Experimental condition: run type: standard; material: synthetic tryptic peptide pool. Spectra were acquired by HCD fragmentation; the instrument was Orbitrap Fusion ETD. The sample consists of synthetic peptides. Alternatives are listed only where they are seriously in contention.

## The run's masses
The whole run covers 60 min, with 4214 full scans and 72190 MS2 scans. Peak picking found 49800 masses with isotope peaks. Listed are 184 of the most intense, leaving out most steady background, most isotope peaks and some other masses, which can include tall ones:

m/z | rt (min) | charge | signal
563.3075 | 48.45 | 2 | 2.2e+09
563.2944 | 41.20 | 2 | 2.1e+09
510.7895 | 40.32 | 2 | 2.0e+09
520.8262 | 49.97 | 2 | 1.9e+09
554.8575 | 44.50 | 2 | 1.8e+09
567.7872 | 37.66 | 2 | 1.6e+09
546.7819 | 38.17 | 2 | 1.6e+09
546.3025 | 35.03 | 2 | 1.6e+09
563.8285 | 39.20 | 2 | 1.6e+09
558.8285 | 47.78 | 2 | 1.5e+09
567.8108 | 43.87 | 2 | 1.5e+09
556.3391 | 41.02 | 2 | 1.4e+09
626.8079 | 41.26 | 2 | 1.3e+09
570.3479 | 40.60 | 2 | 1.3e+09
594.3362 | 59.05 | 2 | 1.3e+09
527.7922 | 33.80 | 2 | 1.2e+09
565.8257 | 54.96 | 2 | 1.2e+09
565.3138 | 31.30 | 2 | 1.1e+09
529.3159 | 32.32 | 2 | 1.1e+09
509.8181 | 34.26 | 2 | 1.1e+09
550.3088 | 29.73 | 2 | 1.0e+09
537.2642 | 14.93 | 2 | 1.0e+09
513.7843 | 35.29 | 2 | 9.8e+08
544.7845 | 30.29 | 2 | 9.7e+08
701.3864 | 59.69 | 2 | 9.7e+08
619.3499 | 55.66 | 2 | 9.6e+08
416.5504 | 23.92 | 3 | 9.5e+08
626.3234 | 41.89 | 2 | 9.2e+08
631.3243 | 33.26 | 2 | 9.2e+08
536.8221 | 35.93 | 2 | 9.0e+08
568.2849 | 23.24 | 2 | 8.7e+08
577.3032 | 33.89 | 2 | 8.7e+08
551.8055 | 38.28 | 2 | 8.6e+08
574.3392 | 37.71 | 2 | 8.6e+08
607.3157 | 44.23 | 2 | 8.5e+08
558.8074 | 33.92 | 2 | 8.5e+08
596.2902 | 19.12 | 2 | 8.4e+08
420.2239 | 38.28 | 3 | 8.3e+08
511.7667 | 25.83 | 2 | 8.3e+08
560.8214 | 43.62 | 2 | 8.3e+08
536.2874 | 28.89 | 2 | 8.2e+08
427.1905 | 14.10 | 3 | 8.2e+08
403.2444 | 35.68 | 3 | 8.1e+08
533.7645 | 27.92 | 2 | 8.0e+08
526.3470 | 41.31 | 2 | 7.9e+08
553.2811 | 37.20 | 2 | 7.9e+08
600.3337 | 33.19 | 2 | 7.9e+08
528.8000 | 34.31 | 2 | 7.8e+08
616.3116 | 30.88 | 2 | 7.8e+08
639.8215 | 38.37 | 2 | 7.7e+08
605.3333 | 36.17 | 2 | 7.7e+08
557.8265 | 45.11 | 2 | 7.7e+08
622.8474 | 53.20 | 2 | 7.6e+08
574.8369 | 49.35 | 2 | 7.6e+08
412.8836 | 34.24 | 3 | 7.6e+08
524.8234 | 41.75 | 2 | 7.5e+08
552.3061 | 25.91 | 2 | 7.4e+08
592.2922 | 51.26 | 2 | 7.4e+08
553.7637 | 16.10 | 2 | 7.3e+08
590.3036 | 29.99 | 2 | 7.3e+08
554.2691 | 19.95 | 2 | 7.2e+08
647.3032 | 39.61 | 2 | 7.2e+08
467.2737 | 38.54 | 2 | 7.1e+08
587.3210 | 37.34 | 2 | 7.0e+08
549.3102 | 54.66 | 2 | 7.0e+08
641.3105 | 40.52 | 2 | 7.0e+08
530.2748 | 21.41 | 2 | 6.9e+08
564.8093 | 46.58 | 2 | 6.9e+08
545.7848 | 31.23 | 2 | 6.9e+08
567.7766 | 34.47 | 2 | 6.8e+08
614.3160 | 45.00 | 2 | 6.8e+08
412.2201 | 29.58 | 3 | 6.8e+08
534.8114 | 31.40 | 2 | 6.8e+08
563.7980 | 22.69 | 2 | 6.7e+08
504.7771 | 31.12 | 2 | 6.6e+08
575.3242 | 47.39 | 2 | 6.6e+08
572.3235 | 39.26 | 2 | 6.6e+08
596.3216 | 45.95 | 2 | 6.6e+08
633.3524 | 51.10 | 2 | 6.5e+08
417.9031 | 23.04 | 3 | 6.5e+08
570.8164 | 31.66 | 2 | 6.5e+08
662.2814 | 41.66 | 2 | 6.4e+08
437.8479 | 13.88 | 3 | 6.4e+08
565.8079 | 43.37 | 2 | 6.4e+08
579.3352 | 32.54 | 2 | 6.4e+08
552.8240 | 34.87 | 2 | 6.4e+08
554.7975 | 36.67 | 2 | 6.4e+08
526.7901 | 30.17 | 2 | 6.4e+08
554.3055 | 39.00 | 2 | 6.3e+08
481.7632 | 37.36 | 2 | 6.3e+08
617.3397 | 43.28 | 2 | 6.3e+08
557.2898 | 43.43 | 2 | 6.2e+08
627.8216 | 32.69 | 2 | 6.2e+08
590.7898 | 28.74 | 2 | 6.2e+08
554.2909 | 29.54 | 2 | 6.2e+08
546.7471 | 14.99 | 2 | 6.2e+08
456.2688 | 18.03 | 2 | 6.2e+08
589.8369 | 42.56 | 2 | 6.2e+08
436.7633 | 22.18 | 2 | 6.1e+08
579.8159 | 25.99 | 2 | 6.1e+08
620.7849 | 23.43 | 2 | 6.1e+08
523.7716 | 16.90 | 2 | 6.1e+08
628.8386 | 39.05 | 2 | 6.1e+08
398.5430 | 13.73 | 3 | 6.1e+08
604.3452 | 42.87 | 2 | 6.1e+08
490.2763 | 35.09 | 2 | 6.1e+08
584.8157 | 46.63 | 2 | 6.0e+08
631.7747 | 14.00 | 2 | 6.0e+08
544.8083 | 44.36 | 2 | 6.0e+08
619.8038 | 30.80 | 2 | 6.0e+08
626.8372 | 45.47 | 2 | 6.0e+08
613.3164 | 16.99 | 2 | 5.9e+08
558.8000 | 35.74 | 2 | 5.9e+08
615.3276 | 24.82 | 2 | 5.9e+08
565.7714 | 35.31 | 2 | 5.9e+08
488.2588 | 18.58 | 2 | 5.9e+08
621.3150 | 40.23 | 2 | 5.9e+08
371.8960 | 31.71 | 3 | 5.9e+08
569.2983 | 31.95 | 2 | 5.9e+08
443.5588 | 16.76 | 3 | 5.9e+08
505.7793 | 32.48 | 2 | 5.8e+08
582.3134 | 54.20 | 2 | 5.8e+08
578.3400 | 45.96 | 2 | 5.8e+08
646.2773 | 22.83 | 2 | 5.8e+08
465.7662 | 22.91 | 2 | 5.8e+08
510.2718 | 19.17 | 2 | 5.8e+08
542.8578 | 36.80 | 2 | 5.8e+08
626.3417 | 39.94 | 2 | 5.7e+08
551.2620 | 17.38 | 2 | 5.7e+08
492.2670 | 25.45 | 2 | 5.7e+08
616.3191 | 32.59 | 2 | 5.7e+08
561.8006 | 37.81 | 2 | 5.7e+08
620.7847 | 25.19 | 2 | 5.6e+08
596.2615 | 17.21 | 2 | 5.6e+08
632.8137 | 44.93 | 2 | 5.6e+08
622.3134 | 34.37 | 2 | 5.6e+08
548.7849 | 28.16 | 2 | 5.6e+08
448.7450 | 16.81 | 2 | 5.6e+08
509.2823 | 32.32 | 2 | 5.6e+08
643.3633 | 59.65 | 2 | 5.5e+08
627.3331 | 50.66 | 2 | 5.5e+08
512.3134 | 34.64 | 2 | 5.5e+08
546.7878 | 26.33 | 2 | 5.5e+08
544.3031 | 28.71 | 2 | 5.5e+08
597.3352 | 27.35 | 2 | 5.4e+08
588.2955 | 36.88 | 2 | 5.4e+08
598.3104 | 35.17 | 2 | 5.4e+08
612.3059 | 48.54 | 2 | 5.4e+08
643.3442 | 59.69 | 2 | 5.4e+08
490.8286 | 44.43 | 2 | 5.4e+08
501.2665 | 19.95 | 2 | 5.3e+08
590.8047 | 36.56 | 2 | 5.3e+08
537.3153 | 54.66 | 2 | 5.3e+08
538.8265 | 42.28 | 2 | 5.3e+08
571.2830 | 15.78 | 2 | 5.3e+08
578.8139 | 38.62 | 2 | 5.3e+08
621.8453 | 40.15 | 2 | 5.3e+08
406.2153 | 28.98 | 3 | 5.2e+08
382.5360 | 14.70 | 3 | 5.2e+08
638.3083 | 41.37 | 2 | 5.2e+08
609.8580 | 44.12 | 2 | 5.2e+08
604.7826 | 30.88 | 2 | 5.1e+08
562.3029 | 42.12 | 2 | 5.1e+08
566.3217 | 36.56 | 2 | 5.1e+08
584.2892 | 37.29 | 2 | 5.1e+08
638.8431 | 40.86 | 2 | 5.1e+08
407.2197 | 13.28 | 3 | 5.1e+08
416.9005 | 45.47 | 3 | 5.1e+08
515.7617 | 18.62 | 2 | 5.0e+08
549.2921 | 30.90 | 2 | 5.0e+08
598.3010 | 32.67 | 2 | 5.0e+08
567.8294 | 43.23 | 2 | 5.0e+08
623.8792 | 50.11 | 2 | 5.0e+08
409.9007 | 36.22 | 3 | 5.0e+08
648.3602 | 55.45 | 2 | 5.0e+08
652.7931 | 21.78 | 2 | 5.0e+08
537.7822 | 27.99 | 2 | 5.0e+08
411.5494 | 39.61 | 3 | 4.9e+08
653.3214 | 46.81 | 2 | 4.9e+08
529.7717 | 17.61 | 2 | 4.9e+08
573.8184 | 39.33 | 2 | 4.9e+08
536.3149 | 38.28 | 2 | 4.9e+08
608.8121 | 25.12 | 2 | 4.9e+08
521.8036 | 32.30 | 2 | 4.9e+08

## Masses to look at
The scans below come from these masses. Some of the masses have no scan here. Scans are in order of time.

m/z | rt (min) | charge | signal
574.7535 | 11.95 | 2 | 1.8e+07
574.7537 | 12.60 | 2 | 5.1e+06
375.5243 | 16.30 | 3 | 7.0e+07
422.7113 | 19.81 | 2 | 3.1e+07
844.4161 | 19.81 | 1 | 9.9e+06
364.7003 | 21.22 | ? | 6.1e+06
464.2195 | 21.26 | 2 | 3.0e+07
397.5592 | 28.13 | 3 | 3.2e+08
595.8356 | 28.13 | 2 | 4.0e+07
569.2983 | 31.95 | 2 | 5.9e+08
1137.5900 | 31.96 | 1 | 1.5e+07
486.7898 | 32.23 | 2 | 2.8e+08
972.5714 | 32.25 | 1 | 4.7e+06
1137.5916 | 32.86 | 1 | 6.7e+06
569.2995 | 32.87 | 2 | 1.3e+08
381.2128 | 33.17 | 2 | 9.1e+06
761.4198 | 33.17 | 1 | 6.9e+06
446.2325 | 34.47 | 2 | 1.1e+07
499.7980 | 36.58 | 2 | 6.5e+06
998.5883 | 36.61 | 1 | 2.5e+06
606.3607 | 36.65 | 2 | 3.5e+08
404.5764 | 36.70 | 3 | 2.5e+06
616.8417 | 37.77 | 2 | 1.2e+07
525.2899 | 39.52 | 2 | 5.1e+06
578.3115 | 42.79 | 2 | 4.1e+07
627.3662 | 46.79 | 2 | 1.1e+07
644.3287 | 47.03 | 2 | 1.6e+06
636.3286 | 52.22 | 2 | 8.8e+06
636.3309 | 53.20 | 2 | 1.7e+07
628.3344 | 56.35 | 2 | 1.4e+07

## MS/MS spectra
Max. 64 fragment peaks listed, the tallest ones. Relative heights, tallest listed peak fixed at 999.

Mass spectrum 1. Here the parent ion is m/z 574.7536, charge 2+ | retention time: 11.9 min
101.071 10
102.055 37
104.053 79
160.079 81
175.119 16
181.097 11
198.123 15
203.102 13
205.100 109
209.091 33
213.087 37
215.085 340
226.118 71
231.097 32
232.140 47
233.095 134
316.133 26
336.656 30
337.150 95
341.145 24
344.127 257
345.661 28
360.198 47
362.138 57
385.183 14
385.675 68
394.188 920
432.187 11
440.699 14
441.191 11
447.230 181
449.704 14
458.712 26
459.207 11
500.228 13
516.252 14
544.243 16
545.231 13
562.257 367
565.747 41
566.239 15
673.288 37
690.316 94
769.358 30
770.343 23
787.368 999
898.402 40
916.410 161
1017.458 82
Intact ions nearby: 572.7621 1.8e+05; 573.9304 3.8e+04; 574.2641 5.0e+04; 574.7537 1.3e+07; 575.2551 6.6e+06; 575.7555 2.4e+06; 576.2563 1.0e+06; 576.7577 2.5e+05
Candidates, best first:
1. MTEPQN[Deamidated]SQGR (prob. 0.99)
Assignments:
101.071	imm. Q
102.055	imm. E
104.053	imm. M
175.119	y1
198.123	internal PQ-CO
203.102	internal TE-CO
205.100	a2
213.087	internal TE-H2O
215.085	b2-H2O
226.118	internal PQ
231.097	internal TE
232.140	y2
233.095	b2
336.656	y6-H2O++
337.150	y6-NH3++
341.145	internal PQN[Deamidated]
344.127	b3-H2O
345.661	y6++
360.198	y3
362.138	b3
385.183	y7-H2O++
385.675	y7-NH3++
394.188	y7++
447.230	y4
449.704	y8-H2O++
458.712	y8++
459.207	y8++ iso1
500.228	y9-H2O++
544.243	y5-H2O
545.231	y5-NH3
562.257	y5
565.747	prec-H2O++
566.239	prec-NH3++
673.288	y6-NH3
690.316	y6
769.358	y7-H2O
770.343	y7-NH3
787.368	y7
898.402	y8-H2O
916.410	y8
1017.458	y9

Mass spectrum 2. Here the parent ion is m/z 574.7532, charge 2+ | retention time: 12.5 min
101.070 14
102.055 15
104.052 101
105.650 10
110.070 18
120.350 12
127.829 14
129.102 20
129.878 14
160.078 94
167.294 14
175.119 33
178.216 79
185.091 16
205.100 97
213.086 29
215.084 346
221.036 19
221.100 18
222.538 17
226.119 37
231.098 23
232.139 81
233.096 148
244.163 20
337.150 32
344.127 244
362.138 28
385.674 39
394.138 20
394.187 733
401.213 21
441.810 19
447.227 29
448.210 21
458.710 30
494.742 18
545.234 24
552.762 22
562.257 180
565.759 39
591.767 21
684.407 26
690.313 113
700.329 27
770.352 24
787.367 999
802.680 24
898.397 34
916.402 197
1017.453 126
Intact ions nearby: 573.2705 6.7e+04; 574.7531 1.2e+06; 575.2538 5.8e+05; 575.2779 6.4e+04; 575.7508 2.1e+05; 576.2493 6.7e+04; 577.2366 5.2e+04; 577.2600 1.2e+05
Same precursor as scan 1. Shared peaks include scan 1's y4, y5, y6, y7, y7++, y8, y8++ and y9.
Candidates, best first:
1. MTEPQN[Deamidated]SQGR (prob. 0.50)
2. MTEPQNSQ[Deamidated]GR (prob. 0.45)
The site of the modification is ambiguous.
Assignments (first sequence):
101.070	imm. Q
102.055	imm. E
104.052	imm. M
175.119	y1
205.100	a2
213.086	internal TE-H2O
215.084	b2-H2O
226.119	internal PQ
231.098	internal TE
232.139	y2
233.096	b2
337.150	y6-NH3++
344.127	b3-H2O
362.138	b3
385.674	y7-NH3++
394.187	y7++
447.227	y4
458.710	y8++
545.234	y5-NH3
562.257	y5
690.313	y6
770.352	y7-NH3
787.367	y7
898.397	y8-H2O
916.402	y8
1017.453	y9

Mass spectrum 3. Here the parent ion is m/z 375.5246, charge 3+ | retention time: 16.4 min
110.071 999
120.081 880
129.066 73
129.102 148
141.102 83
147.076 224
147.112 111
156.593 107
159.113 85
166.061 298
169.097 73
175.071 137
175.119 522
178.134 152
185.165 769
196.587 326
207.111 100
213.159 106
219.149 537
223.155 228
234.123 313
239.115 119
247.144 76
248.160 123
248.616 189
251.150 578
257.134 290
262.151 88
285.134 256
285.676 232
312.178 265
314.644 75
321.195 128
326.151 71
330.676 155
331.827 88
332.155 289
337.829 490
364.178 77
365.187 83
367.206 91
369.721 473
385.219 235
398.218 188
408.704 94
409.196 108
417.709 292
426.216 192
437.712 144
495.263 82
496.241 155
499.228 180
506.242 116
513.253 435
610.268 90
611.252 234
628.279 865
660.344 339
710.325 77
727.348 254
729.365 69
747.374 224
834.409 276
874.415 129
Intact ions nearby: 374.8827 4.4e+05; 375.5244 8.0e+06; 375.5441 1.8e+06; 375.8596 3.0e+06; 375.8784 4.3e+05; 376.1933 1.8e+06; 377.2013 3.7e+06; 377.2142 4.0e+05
Candidates, best first: none found

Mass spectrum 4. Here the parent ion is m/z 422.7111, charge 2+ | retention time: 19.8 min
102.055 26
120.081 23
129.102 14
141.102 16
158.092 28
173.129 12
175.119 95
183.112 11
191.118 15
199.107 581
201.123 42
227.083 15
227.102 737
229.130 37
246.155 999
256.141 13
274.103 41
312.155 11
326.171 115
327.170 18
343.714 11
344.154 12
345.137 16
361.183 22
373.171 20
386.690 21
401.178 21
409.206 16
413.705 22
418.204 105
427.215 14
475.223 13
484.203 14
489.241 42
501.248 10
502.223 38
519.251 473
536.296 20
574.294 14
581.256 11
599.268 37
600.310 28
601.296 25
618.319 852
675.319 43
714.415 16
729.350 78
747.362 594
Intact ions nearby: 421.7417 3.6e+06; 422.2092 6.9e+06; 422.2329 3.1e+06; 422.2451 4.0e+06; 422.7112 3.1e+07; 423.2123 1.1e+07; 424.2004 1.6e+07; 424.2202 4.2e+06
Candidates, best first:
1. PEVTGDAR (prob. 0.99)
Assignments:
102.055	imm. E
158.092	y1-NH3
173.129	internal VT-CO
175.119	y1
183.112	internal VT-H2O
199.107	a2
201.123	internal VT
227.102	b2
229.130	y2-NH3
246.155	y2
274.103	internal TGD
326.171	b3
327.170	b3 iso1
344.154	y3-NH3
345.137	internal TGDA
361.183	y3
373.171	internal VTGD
401.178	y4-NH3
409.206	b4-H2O
413.705	prec-H2O++
418.204	y4
427.215	b4
502.223	y5-NH3
519.251	y5
581.256	b6-H2O
599.268	b6
600.310	y6-H2O
601.296	y6-NH3
618.319	y6
729.350	y7-H2O
747.362	y7

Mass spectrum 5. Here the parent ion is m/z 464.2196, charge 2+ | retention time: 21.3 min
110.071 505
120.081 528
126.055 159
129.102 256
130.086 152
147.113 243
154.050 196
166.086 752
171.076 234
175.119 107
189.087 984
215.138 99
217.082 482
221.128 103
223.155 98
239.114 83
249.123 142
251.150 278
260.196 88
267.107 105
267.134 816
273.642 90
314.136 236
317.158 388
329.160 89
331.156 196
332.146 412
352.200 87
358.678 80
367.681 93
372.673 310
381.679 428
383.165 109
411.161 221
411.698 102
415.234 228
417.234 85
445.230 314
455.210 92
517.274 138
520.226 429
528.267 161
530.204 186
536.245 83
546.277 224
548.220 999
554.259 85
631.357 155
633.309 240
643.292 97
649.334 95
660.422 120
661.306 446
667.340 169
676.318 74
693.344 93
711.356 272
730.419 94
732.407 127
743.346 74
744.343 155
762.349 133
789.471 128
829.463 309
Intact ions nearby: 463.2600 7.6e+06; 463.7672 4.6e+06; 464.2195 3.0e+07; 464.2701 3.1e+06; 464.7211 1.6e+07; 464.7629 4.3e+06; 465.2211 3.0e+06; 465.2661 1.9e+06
Candidates, best first:
1. SEGHHITF (prob. 0.98)
Assignments:
110.071	imm. H
120.081	imm. F
166.086	y1
189.087	a2
215.138	internal IT
217.082	b2
223.155	internal HI-CO
249.123	y2-H2O
251.150	internal HI
267.134	y2
331.156	b6++
332.146	internal GHH
352.200	internal HIT
372.673	b7-H2O++
381.679	b7++
383.165	a4
411.161	b4
411.698	y7-H2O++
445.230	internal GHHI
455.210	prec-H2O++
517.274	y4
520.226	a5
530.204	b5-H2O
548.220	b5
633.309	a6
643.292	b6-H2O
661.306	b6
693.344	y6-H2O
711.356	y6
744.343	b7-H2O
762.349	b7

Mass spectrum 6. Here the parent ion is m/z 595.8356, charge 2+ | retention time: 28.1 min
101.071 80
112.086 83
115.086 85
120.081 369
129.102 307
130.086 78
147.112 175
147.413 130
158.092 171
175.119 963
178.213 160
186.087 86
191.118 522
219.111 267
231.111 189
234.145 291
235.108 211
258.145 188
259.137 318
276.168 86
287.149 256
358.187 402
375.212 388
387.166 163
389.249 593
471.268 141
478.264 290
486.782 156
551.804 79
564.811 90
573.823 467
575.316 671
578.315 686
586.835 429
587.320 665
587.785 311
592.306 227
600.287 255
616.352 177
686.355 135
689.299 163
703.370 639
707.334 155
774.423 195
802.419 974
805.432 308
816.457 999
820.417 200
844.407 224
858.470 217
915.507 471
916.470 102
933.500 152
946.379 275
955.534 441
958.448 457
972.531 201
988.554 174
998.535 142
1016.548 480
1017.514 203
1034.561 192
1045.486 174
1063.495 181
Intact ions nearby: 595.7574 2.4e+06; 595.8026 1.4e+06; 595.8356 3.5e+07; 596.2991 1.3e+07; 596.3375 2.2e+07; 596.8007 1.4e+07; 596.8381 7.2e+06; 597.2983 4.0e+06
Candidates, best first:
1. AFRLQGELTR (prob. 0.99)
Assignments:
101.071	imm. Q
112.086	imm. R-NH3
120.081	imm. F
158.092	y1-NH3
175.119	y1
186.087	internal QG
191.118	a2
219.111	b2
259.137	y2-NH3
276.168	y2
358.187	b3-NH3
375.212	b3
389.249	y3
471.268	b4-NH3
478.264	y8-NH3++
486.782	y8++
551.804	y9-NH3++
575.316	y5
586.835	prec-H2O++
587.320	prec-NH3++
616.352	b5
686.355	y6-NH3
703.370	y6
774.423	a7
802.419	b7
816.457	y7
915.507	b8
955.534	y8-NH3
988.554	a9
998.535	b9-H2O
1016.548	b9

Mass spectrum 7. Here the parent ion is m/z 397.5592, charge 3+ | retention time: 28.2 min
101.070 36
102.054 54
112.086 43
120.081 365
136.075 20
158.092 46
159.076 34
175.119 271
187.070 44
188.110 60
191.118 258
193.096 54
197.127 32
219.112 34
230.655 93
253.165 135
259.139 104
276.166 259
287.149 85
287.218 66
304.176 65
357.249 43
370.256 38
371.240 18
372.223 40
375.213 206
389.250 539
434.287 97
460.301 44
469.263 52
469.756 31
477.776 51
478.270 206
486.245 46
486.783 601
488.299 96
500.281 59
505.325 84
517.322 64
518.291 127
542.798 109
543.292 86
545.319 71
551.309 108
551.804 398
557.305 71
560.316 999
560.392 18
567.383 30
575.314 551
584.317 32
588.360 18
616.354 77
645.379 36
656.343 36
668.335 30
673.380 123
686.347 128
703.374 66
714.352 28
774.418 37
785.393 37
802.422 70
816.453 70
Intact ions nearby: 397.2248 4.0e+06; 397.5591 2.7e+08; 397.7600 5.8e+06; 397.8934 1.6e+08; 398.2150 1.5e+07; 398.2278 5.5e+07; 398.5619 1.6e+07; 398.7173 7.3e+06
The same neutral mass as scan 6, at another charge and at about the same time. Shared peaks include scan 6's b7, y1, y2, y3, y5, y6, y7 and y8++.
Candidates, best first:
1. AFRLQGELTR (prob. 0.99)
Assignments:
101.070	imm. Q
102.054	imm. E
112.086	imm. R-NH3
120.081	imm. F
158.092	y1-NH3
159.076	internal GE-CO
175.119	y1
187.070	internal GE
188.110	b3++
191.118	a2
219.112	b2
259.139	y2-NH3
276.166	y2
304.176	internal FR
371.240	y3-H2O
372.223	y3-NH3
375.213	b3
389.250	y3
460.301	a4
477.776	y8-H2O++
478.270	y8-NH3++
486.783	y8++
488.299	b4
500.281	y4-H2O
518.291	y4
545.319	internal FRLQ
551.309	y9-H2O++
551.804	y9-NH3++
557.305	y5-H2O
560.316	y9++
575.314	y5
588.360	a5
616.354	b5
645.379	a6
656.343	b6-NH3
673.380	b6
686.347	y6-NH3
703.374	y6
774.418	a7
785.393	b7-NH3
802.422	b7
816.453	y7

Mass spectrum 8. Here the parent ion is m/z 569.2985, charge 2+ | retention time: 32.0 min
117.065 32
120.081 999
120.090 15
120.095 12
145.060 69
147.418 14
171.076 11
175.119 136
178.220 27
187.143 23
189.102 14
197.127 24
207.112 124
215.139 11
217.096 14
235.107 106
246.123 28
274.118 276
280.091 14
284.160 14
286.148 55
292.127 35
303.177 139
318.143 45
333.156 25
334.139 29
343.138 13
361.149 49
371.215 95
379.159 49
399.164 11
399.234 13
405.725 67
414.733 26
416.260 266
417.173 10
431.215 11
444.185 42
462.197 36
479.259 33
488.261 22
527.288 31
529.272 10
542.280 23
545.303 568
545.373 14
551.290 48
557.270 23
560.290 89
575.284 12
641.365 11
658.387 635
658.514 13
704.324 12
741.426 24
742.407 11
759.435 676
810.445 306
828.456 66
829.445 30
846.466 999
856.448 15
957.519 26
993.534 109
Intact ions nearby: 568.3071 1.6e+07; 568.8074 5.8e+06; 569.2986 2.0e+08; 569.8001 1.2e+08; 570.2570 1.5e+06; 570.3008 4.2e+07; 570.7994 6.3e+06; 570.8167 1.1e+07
Candidates, best first:
1. GSFSTLEIQR (prob. 0.99)
Assignments:
117.065	a2
120.081	imm. F
145.060	b2
175.119	y1
187.143	internal TL-CO
197.127	internal TL-H2O
207.112	internal SF-CO
215.139	internal TL
217.096	internal SF-H2O
235.107	internal SF
274.118	b3-H2O
286.148	y2-NH3
292.127	b3
303.177	y2
361.149	b4-H2O
371.215	y6-H2O++
379.159	b4
399.234	y3-NH3
414.733	y7-H2O++
416.260	y3
431.215	internal STLE
462.197	b5-H2O
488.261	y8-H2O++
527.288	y4-H2O
545.303	y4
560.290	prec-H2O++
575.284	b6-H2O
641.365	y5-NH3
658.387	y5
704.324	b7-H2O
741.426	y6-H2O
742.407	y6-NH3
759.435	y6
828.456	y7-H2O
829.445	y7-NH3
846.466	y7
993.534	y8

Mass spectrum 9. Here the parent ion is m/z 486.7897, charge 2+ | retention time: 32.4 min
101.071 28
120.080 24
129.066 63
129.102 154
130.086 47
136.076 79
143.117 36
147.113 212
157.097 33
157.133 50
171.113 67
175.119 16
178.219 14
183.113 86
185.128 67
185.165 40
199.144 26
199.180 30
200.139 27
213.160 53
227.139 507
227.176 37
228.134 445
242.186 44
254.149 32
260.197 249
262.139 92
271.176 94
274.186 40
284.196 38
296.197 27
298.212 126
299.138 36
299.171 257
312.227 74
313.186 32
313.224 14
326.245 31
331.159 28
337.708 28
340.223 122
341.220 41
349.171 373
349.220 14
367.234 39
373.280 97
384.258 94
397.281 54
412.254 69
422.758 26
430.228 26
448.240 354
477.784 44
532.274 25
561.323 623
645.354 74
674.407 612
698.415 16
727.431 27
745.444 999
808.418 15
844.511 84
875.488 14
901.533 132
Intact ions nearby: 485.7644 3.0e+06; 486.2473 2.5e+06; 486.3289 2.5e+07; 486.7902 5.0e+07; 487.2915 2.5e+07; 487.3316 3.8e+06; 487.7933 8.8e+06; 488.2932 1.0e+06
Candidates, best first:
1. AGVAILVSDK (prob. 0.99)
Assignments:
101.071	a2
129.066	b2
129.102	y1-H2O
130.086	y1-NH3
143.117	internal VA-CO
147.113	y1
157.097	internal GV
157.133	internal AI-CO
171.113	internal VA
185.128	internal AI
185.165	internal LV-CO
199.180	internal IL-CO
200.139	a3
213.160	internal LV
227.176	internal IL
228.134	b3
262.139	y2
271.176	a4
284.196	internal VAI
298.212	internal AIL
299.171	b4
326.245	internal ILV
331.159	y3-H2O
337.708	y6++
341.220	internal GVAI
349.171	y3
384.258	a5
397.281	internal VAIL
412.254	b5
422.758	y8++
430.228	y4-H2O
448.240	y4
477.784	prec-H2O++
561.323	y5
674.407	y6
727.431	y7-H2O
745.444	y7
844.511	y8
901.533	y9

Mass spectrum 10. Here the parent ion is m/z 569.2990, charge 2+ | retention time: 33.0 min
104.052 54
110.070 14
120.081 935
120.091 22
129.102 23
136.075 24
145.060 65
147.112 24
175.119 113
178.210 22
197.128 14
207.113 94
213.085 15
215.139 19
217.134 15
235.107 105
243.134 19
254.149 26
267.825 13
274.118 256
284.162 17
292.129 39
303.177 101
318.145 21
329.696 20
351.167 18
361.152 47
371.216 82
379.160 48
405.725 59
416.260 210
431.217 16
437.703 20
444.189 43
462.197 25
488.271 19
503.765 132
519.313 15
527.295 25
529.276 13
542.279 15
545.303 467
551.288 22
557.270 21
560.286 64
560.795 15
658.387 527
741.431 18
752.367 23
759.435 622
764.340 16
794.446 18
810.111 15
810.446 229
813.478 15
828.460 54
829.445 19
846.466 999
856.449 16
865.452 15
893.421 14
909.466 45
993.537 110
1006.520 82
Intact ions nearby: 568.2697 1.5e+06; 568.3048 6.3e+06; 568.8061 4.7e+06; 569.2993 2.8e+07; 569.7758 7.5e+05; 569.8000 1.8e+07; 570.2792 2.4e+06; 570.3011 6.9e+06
Same precursor as scan 8. The peaks in common include that scan's y1, y2, y3, y4, y5, y6, y7 and y8.
Candidates, best first:
1. GSFSTLEIQR (prob. 0.99)
Assignments:
120.081	imm. F
145.060	b2
175.119	y1
197.128	internal TL-H2O
207.113	internal SF-CO
215.139	internal TL
235.107	internal SF
243.134	internal LE
274.118	b3-H2O
292.129	b3
303.177	y2
329.696	y5++
351.167	a4
361.152	b4-H2O
371.216	y6-H2O++
379.160	b4
416.260	y3
431.217	internal STLE
462.197	b5-H2O
527.295	y4-H2O
545.303	y4
560.286	prec-H2O++
560.795	prec-H2O++ iso1
658.387	y5
759.435	y6
828.460	y7-H2O
829.445	y7-NH3
846.466	y7
993.537	y8
Likely also present: MPDFQSTALK [z=2] - y1 147.112, y5 519.313, y7 794.446, y8 909.466, y9 1006.520

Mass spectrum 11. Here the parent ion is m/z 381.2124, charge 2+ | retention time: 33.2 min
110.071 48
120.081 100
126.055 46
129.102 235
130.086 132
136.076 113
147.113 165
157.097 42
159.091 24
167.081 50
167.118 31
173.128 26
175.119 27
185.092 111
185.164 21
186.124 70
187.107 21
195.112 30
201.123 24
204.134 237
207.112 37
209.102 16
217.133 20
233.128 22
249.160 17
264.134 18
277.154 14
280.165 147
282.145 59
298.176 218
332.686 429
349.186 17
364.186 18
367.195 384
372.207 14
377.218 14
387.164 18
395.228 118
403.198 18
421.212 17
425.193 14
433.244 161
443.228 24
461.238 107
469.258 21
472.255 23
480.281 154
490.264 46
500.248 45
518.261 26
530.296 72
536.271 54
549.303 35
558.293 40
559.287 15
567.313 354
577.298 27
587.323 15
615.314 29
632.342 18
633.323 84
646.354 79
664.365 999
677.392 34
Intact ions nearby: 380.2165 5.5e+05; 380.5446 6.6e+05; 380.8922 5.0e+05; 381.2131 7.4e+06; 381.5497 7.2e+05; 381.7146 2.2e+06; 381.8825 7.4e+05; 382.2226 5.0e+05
Candidates, best first:
1. PPSLYGK (prob. 0.99)
Assignments:
129.102	y1-H2O
130.086	y1-NH3
136.076	imm. Y
147.113	y1
157.097	internal PS-CO
167.081	internal PS-H2O
167.118	a2
173.128	internal SL-CO
185.092	internal PS
186.124	y2-H2O
187.107	y2-NH3
195.112	b2
201.123	internal SL
204.134	y2
249.160	internal LY-CO
264.134	b3-H2O
277.154	internal LY
280.165	internal PSL-H2O
282.145	b3
298.176	internal PSL
332.686	y6++
349.186	y3-H2O
364.186	internal SLY
367.195	y3
372.207	prec-H2O++
377.218	b4-H2O
395.228	b4
421.212	internal SLYG
461.238	internal PSLY
480.281	y4
518.261	internal PSLYG
530.296	a5
549.303	y5-H2O
558.293	b5
559.287	b5 iso1
567.313	y5
587.323	a6
615.314	b6
646.354	y6-H2O
664.365	y6

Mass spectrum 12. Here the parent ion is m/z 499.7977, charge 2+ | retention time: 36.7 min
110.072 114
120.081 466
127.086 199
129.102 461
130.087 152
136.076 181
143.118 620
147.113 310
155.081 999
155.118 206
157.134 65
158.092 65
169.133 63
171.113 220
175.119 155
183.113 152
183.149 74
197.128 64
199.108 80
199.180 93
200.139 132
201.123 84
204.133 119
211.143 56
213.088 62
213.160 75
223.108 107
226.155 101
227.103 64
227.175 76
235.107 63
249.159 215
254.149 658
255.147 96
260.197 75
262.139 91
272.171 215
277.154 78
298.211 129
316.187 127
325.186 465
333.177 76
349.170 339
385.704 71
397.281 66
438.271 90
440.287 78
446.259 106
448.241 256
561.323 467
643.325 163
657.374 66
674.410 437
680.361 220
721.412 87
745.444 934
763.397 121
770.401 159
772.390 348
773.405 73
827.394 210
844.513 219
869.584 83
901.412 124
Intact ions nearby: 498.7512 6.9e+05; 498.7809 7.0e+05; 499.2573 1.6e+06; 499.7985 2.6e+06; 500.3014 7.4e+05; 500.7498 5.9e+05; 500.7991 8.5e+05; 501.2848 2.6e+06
Against scan 9, the neutral mass is about 26.02 Da heavier. Recurring here: that scan's y1, y2, y3, y4, y5, y6, y7 and y8. Shifted by that mass: that scan's b2 to 155.081, b3 to 254.149, b4 to 325.186, b5 to 438.271.
Candidates, best first:
1. [Delta:H(2)C(2)]-AGVAILVSDK (prob. 0.90)
Assignments:
127.086	a2
129.102	y1-H2O
130.087	y1-NH3
143.118	internal VA-CO
147.113	y1
155.081	b2
171.113	internal VA
199.180	internal IL-CO
213.160	internal LV
226.155	a3
227.175	internal IL
254.149	b3
262.139	y2
298.211	internal AIL
325.186	b4
349.170	y3
397.281	internal VAIL
438.271	b5
448.241	y4
561.323	y5
674.410	y6
745.444	y7
844.513	y8

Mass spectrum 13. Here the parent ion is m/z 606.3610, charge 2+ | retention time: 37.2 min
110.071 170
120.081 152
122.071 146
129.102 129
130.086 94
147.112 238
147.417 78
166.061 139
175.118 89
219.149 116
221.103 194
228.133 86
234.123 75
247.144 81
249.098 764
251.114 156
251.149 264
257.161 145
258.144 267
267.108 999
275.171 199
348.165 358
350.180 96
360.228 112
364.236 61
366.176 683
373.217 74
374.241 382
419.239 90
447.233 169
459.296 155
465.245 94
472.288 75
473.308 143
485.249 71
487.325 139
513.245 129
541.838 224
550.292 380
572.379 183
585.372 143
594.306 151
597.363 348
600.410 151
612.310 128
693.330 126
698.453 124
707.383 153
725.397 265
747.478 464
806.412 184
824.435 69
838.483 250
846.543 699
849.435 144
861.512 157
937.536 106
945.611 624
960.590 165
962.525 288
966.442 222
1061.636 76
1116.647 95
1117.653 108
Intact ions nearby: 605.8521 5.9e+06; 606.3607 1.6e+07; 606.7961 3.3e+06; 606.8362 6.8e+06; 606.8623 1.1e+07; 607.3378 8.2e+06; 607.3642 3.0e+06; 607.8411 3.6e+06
Candidates, best first:
1. EHVVFLIVQK (prob. 0.99)
Assignments:
110.071	imm. H
120.081	imm. F
129.102	y1-H2O
130.086	y1-NH3
147.112	y1
219.149	internal VF-CO
228.133	internal VQ
247.144	internal VF
249.098	b2-H2O
257.161	y2-H2O
258.144	y2-NH3
267.108	b2
275.171	y2
348.165	b3-H2O
360.228	internal VFL
366.176	b3
374.241	y3
447.233	b4-H2O
459.296	internal VVFL
465.245	b4
473.308	y8++
487.325	y4
541.838	y9++
594.306	b5-H2O
600.410	y5
612.310	b5
707.383	b6-H2O
725.397	b6
747.478	y6
838.483	b7
846.543	y7
937.536	b8
945.611	y8
Likely also present: IHLSELMLEK [z=2] - b2 251.149, b3 364.236, b7 824.435, y7 849.435, y8 962.525

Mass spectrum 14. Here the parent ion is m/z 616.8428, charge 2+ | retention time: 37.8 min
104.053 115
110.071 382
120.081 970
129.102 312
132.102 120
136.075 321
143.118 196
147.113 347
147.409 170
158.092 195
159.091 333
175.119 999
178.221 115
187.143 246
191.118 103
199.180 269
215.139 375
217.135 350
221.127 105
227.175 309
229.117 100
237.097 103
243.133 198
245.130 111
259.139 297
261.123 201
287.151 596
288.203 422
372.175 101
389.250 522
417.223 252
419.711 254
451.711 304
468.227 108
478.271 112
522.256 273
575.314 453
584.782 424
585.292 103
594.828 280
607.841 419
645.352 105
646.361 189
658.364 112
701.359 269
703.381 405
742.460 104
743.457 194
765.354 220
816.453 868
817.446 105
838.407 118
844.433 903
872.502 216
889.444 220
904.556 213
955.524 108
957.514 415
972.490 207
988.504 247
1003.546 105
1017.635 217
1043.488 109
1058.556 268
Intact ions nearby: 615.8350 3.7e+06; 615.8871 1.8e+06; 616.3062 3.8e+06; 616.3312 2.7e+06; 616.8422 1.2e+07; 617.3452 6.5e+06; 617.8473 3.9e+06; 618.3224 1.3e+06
Compared with scan 6, this peptide measures about 42.01 Da heavier. The peaks in common include that scan's y1, y3, y5, y6 and y7. Shifted by that mass: that scan's b2 to 261.123, b3 to 417.223, b5 to 658.364, b7 to 844.433, b8 to 957.514.
Candidates, best first:
1. [Acetyl]-AFRLQGELTR (prob. 0.85)
Assignments:
120.081	imm. F
158.092	y1-NH3
175.119	y1
187.143	internal LT-CO
215.139	internal LT
243.133	internal EL
259.139	y2-NH3
261.123	b2
389.250	y3
417.223	b3
478.271	y8-NH3++
575.314	y5
607.841	prec-H2O++
658.364	b5
703.381	y6
816.453	y7
817.446	y7 iso1
844.433	b7
955.524	y8-NH3
957.514	b8
1058.556	b9

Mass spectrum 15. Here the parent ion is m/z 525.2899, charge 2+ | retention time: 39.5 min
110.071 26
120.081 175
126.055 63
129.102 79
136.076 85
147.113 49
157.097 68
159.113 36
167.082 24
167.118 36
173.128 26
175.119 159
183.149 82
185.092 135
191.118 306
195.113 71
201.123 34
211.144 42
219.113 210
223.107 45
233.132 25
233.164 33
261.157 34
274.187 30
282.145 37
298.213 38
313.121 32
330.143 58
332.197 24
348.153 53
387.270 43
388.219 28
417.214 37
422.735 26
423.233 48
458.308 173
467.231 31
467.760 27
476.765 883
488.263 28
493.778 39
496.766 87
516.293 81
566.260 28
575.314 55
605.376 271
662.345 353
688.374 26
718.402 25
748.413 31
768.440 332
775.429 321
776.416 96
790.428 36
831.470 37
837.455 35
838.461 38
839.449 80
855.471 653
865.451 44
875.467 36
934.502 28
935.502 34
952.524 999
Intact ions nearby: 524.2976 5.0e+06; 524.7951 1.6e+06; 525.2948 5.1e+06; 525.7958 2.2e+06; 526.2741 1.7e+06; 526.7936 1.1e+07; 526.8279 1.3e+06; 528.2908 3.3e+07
Candidates, best first:
1. PPSYFAIVR (prob. 0.99)
Assignments:
120.081	imm. F
136.076	imm. Y
157.097	internal PS-CO
167.082	internal PS-H2O
167.118	a2
175.119	y1
185.092	internal PS
191.118	internal FA-CO
195.113	b2
219.113	internal FA
274.187	y2
282.145	b3
330.143	internal PSY-H2O
332.197	internal FAI
348.153	internal PSY
387.270	y3
458.308	y4
467.760	y8-H2O++
476.765	y8++
566.260	internal PSYFA
605.376	y5
768.440	y6
837.455	y7-H2O
838.461	y7-H2O iso1
855.471	y7
875.467	b8
935.502	y8-NH3
952.524	y8

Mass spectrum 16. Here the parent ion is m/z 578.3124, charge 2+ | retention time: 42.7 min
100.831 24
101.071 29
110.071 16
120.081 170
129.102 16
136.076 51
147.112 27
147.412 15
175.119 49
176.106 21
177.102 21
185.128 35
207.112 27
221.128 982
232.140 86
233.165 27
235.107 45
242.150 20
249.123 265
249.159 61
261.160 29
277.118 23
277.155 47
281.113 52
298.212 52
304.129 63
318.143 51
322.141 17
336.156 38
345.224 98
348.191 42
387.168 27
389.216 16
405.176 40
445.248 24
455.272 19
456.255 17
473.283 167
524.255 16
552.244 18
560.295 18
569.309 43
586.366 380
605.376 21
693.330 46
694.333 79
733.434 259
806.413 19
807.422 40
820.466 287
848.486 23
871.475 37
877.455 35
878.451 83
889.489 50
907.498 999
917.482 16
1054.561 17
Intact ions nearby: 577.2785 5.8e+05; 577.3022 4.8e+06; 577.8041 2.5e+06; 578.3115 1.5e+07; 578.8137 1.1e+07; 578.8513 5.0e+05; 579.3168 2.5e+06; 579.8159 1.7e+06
Candidates, best first:
1. TFSSFLQIGR (prob. 0.99)
Assignments:
101.071	imm. Q
120.081	imm. F
175.119	y1
207.112	internal FS-CO
221.128	a2
232.140	y2
233.165	internal FL-CO
235.107	internal FS
242.150	internal LQ
249.123	b2
261.160	internal FL
304.129	internal FSS-H2O
318.143	b3-H2O
322.141	internal FSS
336.156	b3
345.224	y3
348.191	internal SFL
389.216	internal FLQ
405.176	b4-H2O
445.248	y8-H2O++
455.272	y4-H2O
456.255	y4-NH3
473.283	y4
552.244	b5-H2O
569.309	prec-H2O++
586.366	y5
733.434	y6
820.466	y7
889.489	y8-H2O
907.498	y8
1054.561	y9

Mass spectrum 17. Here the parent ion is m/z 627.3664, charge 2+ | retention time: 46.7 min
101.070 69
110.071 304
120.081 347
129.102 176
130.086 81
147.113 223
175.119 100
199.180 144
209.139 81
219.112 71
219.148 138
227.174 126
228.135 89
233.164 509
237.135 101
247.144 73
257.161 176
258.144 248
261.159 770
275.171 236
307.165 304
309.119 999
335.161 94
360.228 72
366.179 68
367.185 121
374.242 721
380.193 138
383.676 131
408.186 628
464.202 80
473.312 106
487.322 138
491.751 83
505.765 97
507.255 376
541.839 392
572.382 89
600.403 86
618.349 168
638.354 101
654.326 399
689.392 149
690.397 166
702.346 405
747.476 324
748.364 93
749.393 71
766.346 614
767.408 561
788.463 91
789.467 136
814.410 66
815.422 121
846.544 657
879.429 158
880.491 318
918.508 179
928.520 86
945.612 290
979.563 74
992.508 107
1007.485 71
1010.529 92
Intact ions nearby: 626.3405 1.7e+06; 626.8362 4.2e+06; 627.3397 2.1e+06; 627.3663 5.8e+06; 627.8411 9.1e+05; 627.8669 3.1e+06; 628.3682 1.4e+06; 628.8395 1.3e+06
Against scan 13, this peptide measures about 42.01 Da heavier. Recurring here: scan 13's y3, y4, y5, y6, y7, y8, y8++ and y9++. Moved by the same mass: that scan's b2 to 309.119, b3 to 408.186, b4 to 507.255, b5 to 654.326, b6 to 767.408.
Candidates, best first:
1. [Acetyl]-EHVVFLIVQK (prob. 0.90)
Assignments:
101.070	imm. Q
110.071	imm. H
120.081	imm. F
129.102	y1-H2O
130.086	y1-NH3
147.113	y1
199.180	internal LI-CO
209.139	internal HV-CO
219.148	internal VF-CO
227.174	internal LI
228.135	internal VQ
233.164	internal FL-CO
237.135	internal HV
247.144	internal VF
257.161	y2-H2O
258.144	y2-NH3
261.159	internal FL
275.171	y2
309.119	b2
360.228	internal VFL
374.242	y3
380.193	a3
408.186	b3
473.312	y8++
487.322	y4
507.255	b4
541.839	y9++
600.403	y5
654.326	b5
747.476	y6
749.393	b6-H2O
767.408	b6
846.544	y7
880.491	b7
945.612	y8
979.563	b8

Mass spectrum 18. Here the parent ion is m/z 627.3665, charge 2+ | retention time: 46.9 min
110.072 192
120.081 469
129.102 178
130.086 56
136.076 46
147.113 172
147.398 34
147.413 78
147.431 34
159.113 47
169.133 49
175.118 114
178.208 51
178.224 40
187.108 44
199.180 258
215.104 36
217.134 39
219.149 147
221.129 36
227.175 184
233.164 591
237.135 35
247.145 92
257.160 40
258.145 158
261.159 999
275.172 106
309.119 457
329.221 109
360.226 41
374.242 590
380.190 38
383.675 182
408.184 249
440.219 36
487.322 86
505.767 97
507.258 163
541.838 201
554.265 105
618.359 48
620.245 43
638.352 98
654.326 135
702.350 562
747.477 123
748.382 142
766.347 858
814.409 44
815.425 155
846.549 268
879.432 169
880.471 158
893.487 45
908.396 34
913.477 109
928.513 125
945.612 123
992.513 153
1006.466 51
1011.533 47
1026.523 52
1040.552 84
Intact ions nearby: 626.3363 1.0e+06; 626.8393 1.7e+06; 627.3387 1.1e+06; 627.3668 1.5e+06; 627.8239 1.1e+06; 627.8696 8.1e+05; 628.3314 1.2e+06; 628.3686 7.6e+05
The same precursor as scan 17 and at about the same time. Shared peaks include scan 17's y1, y2, y3, y4, y6, y7, y8 and y9++.
Candidates, best first:
1. [Acetyl]-EHVVFLIVQK (prob. 0.90)
Assignments:
110.072	imm. H
120.081	imm. F
129.102	y1-H2O
130.086	y1-NH3
147.113	y1
257.160	y2-H2O
258.145	y2-NH3
275.172	y2
309.119	b2
360.226	internal VFL
374.242	y3
380.190	a3
408.184	b3
487.322	y4
507.258	b4
541.838	y9++
618.359	prec-H2O++
654.326	b5
747.477	y6
846.549	y7
945.612	y8

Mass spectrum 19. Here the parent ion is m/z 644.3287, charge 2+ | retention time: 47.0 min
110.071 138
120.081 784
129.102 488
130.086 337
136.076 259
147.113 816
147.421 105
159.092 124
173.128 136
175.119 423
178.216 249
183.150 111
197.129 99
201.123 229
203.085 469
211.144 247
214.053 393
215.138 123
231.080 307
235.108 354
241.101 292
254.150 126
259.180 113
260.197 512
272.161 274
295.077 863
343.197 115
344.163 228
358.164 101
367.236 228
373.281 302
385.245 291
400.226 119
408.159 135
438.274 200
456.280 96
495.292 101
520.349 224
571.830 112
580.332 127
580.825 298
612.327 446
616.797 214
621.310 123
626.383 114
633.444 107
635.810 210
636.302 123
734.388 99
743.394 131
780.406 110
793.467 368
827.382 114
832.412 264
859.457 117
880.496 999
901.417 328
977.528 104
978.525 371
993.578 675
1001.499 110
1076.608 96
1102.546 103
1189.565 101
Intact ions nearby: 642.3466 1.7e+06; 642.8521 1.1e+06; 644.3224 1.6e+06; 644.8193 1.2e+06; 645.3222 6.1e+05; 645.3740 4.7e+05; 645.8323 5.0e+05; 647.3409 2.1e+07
Candidates, best first:
1. M[Oxidation]M[Oxidation]LSC[Carbamidomethyl]LFLLK (prob. 0.99)
Assignments:
120.081	imm. F
129.102	y1-H2O
130.086	y1-NH3
147.113	y1
231.080	b2-CH4SO
260.197	y2
295.077	b2
344.163	b3-CH4SO
373.281	y3
408.159	b3
520.349	y4
612.327	prec-CH4SO++
635.810	prec-NH3++
636.302	prec-NH3++ iso1
793.467	y6
880.496	y7
993.578	y8
1076.608	y9-CH4SO

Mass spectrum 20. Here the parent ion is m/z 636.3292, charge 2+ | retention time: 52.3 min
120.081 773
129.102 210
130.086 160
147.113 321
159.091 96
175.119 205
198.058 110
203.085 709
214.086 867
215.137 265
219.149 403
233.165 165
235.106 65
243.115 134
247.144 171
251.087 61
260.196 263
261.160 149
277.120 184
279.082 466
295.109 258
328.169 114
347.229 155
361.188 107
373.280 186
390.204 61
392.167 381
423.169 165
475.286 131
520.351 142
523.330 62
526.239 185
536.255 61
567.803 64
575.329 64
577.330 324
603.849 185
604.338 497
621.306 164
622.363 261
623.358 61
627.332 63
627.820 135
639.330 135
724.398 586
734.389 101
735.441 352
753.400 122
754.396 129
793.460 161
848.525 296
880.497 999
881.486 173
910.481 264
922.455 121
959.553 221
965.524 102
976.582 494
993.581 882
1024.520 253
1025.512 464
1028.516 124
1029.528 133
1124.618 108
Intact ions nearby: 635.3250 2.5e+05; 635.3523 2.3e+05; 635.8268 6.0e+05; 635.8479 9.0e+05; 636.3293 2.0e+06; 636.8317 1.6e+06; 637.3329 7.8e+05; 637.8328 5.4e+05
Relative to scan 19, the neutral mass is about 16.00 Da lighter. The peaks in common include that scan's y1, y2, y3, y4, y6, y7 and y8. Shifted by that mass: scan 19's b2 to 279.082, b3 to 392.167.
Candidates, best first:
1. M[Oxidation]MLSC[Carbamidomethyl]LFLLK (prob. 0.85)
2. MM[Oxidation]LSC[Carbamidomethyl]LFLLK (prob. 0.15)
The site of the modification is ambiguous.
Assignments (first sequence):
120.081	imm. F
129.102	y1-H2O
130.086	y1-NH3
147.113	y1
251.087	a2
260.196	y2
279.082	b2
328.169	b3-CH4SO
373.280	y3
392.167	b3
520.351	y4
604.338	prec-CH4SO++
627.332	prec-H2O++
627.820	prec-NH3++
793.460	y6
880.497	y7
881.486	y7 iso1
993.581	y8
1124.618	y9
Likely also present: FM[Oxidation]QLLFQSLK [z=2] - b2 295.109, y3 347.229, b3 423.169, y4 475.286, b4 536.255, y5 622.363, y6 735.441, y7 848.525, y8 976.582

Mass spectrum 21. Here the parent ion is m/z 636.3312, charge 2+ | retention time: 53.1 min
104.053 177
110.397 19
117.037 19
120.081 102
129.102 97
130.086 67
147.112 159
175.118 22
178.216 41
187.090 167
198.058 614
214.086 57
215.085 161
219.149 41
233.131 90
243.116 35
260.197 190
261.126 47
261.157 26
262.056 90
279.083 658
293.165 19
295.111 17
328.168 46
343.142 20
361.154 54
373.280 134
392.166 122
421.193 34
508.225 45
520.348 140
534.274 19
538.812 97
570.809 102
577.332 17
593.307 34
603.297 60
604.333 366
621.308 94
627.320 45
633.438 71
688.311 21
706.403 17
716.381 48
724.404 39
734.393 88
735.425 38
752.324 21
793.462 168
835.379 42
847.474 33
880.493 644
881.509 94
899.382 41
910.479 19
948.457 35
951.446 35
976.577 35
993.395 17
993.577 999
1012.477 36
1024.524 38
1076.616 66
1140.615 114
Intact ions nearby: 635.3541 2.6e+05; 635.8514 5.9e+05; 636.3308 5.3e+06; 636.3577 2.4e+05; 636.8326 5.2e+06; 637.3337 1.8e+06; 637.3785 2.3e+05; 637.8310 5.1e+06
The same precursor as scan 20. A modification may sit on another residue here, which would move the fragments between the two sites. Shared peaks include scan 20's b3, y1, y2, y3, y4, y6, y7 and y8.
Candidates, best first:
1. MM[Oxidation]LSC[Carbamidomethyl]LFLLK (prob. 0.98)
Assignments:
104.053	imm. M
120.081	imm. F
129.102	y1-H2O
130.086	y1-NH3
147.112	y1
215.085	b2-CH4SO
233.131	internal M[Oxidation]L-CO
260.197	y2
261.126	internal M[Oxidation]L
261.157	internal LF
279.083	b2
328.168	b3-CH4SO
343.142	internal LSC[Carbamidomethyl]-H2O
361.154	internal LSC[Carbamidomethyl]
373.280	y3
392.166	b3
421.193	internal C[Carbamidomethyl]LF
508.225	internal SC[Carbamidomethyl]LF
520.348	y4
534.274	internal C[Carbamidomethyl]LFL
538.812	y9-CH4SO++
570.809	y9++
604.333	prec-CH4SO++
627.320	prec-H2O++
633.438	y5
688.311	b6-CH4SO
793.462	y6
835.379	b7-CH4SO
880.493	y7
881.509	y7 iso1
899.382	b7
948.457	b8-CH4SO
993.577	y8
1076.616	y9-CH4SO
1140.615	y9
Likely also present: VFNWFSTLTR [z=2] - y1 175.118, y5 577.332, y6 724.404, y7 910.479, y8 1024.524

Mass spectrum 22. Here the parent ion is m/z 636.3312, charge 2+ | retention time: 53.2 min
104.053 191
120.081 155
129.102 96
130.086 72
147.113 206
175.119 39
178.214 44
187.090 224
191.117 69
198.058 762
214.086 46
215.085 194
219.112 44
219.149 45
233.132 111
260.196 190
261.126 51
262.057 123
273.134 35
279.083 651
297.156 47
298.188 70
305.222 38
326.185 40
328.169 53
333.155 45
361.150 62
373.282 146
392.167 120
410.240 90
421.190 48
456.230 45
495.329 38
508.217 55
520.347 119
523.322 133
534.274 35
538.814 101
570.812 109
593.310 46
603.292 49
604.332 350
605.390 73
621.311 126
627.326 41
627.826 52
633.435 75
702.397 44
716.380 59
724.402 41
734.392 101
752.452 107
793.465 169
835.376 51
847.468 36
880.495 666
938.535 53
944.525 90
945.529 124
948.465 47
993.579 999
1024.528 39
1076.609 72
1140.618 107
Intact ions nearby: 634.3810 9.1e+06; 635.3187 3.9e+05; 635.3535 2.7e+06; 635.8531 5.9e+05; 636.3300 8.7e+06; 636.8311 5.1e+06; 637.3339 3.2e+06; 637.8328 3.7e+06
Same precursor as scan 21 and at about the same time. Recurring here: that scan's y3, y4, y5, y6, y7, y8, y9 and y9++.
Candidates, best first:
1. MM[Oxidation]LSC[Carbamidomethyl]LFLLK (prob. 0.98)
Assignments:
104.053	imm. M
120.081	imm. F
129.102	y1-H2O
130.086	y1-NH3
147.113	y1
215.085	b2-CH4SO
233.132	internal M[Oxidation]L-CO
260.196	y2
261.126	internal M[Oxidation]L
279.083	b2
328.169	b3-CH4SO
361.150	internal LSC[Carbamidomethyl]
373.282	y3
392.167	b3
421.190	internal C[Carbamidomethyl]LF
508.217	internal SC[Carbamidomethyl]LF
520.347	y4
534.274	internal C[Carbamidomethyl]LFL
538.814	y9-CH4SO++
570.812	y9++
604.332	prec-CH4SO++
627.326	prec-H2O++
627.826	prec-NH3++
633.435	y5
793.465	y6
835.376	b7-CH4SO
880.495	y7
948.465	b8-CH4SO
993.579	y8
1076.609	y9-CH4SO
1140.618	y9

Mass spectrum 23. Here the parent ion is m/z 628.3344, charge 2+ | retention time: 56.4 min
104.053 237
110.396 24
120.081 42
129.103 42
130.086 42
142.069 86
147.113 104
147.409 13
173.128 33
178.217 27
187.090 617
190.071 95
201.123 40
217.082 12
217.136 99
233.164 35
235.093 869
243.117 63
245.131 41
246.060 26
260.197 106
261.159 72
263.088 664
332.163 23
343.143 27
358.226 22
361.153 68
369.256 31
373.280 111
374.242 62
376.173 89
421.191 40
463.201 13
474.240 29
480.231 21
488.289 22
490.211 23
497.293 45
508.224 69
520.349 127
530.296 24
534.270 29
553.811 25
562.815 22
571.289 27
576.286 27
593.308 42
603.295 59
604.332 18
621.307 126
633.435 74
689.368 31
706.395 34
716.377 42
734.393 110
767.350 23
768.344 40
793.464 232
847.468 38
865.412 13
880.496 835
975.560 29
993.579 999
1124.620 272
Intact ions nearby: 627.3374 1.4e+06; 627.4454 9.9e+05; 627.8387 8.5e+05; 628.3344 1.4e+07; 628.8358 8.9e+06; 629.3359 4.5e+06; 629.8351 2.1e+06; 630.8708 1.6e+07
Against scan 20, the neutral mass is about 15.99 Da lighter. Shared peaks include that scan's y1, y2, y3, y4, y6, y7, y8 and y9. Moved by the same mass: scan 20's b2 to 263.088, b3 to 376.173.
Candidates, best first:
1. MMLSC[Carbamidomethyl]LFLLK (prob. 0.99)
Assignments:
104.053	imm. M
120.081	imm. F
129.103	y1-H2O
130.086	y1-NH3
147.113	y1
173.128	internal LS-CO
201.123	internal LS
217.136	internal ML-CO
233.164	internal LF-CO
235.093	a2
245.131	internal ML
260.197	y2
261.159	internal LF
263.088	b2
332.163	internal MLS
343.143	internal LSC[Carbamidomethyl]-H2O
361.153	internal LSC[Carbamidomethyl]
373.280	y3
374.242	internal LFL
376.173	b3
421.191	internal C[Carbamidomethyl]LF
463.201	b4
474.240	internal LSC[Carbamidomethyl]L
488.289	y8-H2O++
497.293	y8++
508.224	internal SC[Carbamidomethyl]LF
520.349	y4
534.270	internal C[Carbamidomethyl]LFL
553.811	y9-H2O++
562.815	y9++
633.435	y5
793.464	y6
880.496	y7
975.560	y8-H2O
993.579	y8
1124.620	y9

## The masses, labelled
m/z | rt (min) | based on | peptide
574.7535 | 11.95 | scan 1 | MTEPQN[Deamidated]SQGR
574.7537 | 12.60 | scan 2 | MTEPQN[Deamidated]SQGR (site uncertain)
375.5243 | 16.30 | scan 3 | unknown
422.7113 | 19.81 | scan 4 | PEVTGDAR
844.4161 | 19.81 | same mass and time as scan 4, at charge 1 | PEVTGDAR
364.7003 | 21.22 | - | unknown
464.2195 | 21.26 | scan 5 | SEGHHITF
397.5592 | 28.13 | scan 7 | AFRLQGELTR
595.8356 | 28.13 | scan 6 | AFRLQGELTR
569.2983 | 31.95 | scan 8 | GSFSTLEIQR
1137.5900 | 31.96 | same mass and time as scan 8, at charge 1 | GSFSTLEIQR
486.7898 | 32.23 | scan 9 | AGVAILVSDK
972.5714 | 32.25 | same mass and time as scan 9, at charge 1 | AGVAILVSDK
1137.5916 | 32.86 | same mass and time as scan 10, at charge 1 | GSFSTLEIQR
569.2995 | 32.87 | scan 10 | GSFSTLEIQR
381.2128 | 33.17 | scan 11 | PPSLYGK
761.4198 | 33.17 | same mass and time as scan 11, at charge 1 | PPSLYGK
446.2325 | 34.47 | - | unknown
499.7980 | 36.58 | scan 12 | [Delta:H(2)C(2)]-AGVAILVSDK
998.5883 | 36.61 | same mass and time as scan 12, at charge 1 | [Delta:H(2)C(2)]-AGVAILVSDK
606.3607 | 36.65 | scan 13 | EHVVFLIVQK
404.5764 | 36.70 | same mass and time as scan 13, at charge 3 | EHVVFLIVQK
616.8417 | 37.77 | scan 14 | [Acetyl]-AFRLQGELTR
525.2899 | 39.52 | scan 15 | PPSYFAIVR
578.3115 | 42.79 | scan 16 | TFSSFLQIGR
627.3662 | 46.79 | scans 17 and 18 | [Acetyl]-EHVVFLIVQK
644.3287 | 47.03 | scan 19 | M[Oxidation]M[Oxidation]LSC[Carbamidomethyl]LFLLK
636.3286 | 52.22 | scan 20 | M[Oxidation]MLSC[Carbamidomethyl]LFLLK (site uncertain)
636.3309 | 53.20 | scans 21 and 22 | MM[Oxidation]LSC[Carbamidomethyl]LFLLK
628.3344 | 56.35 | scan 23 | MMLSC[Carbamidomethyl]LFLLK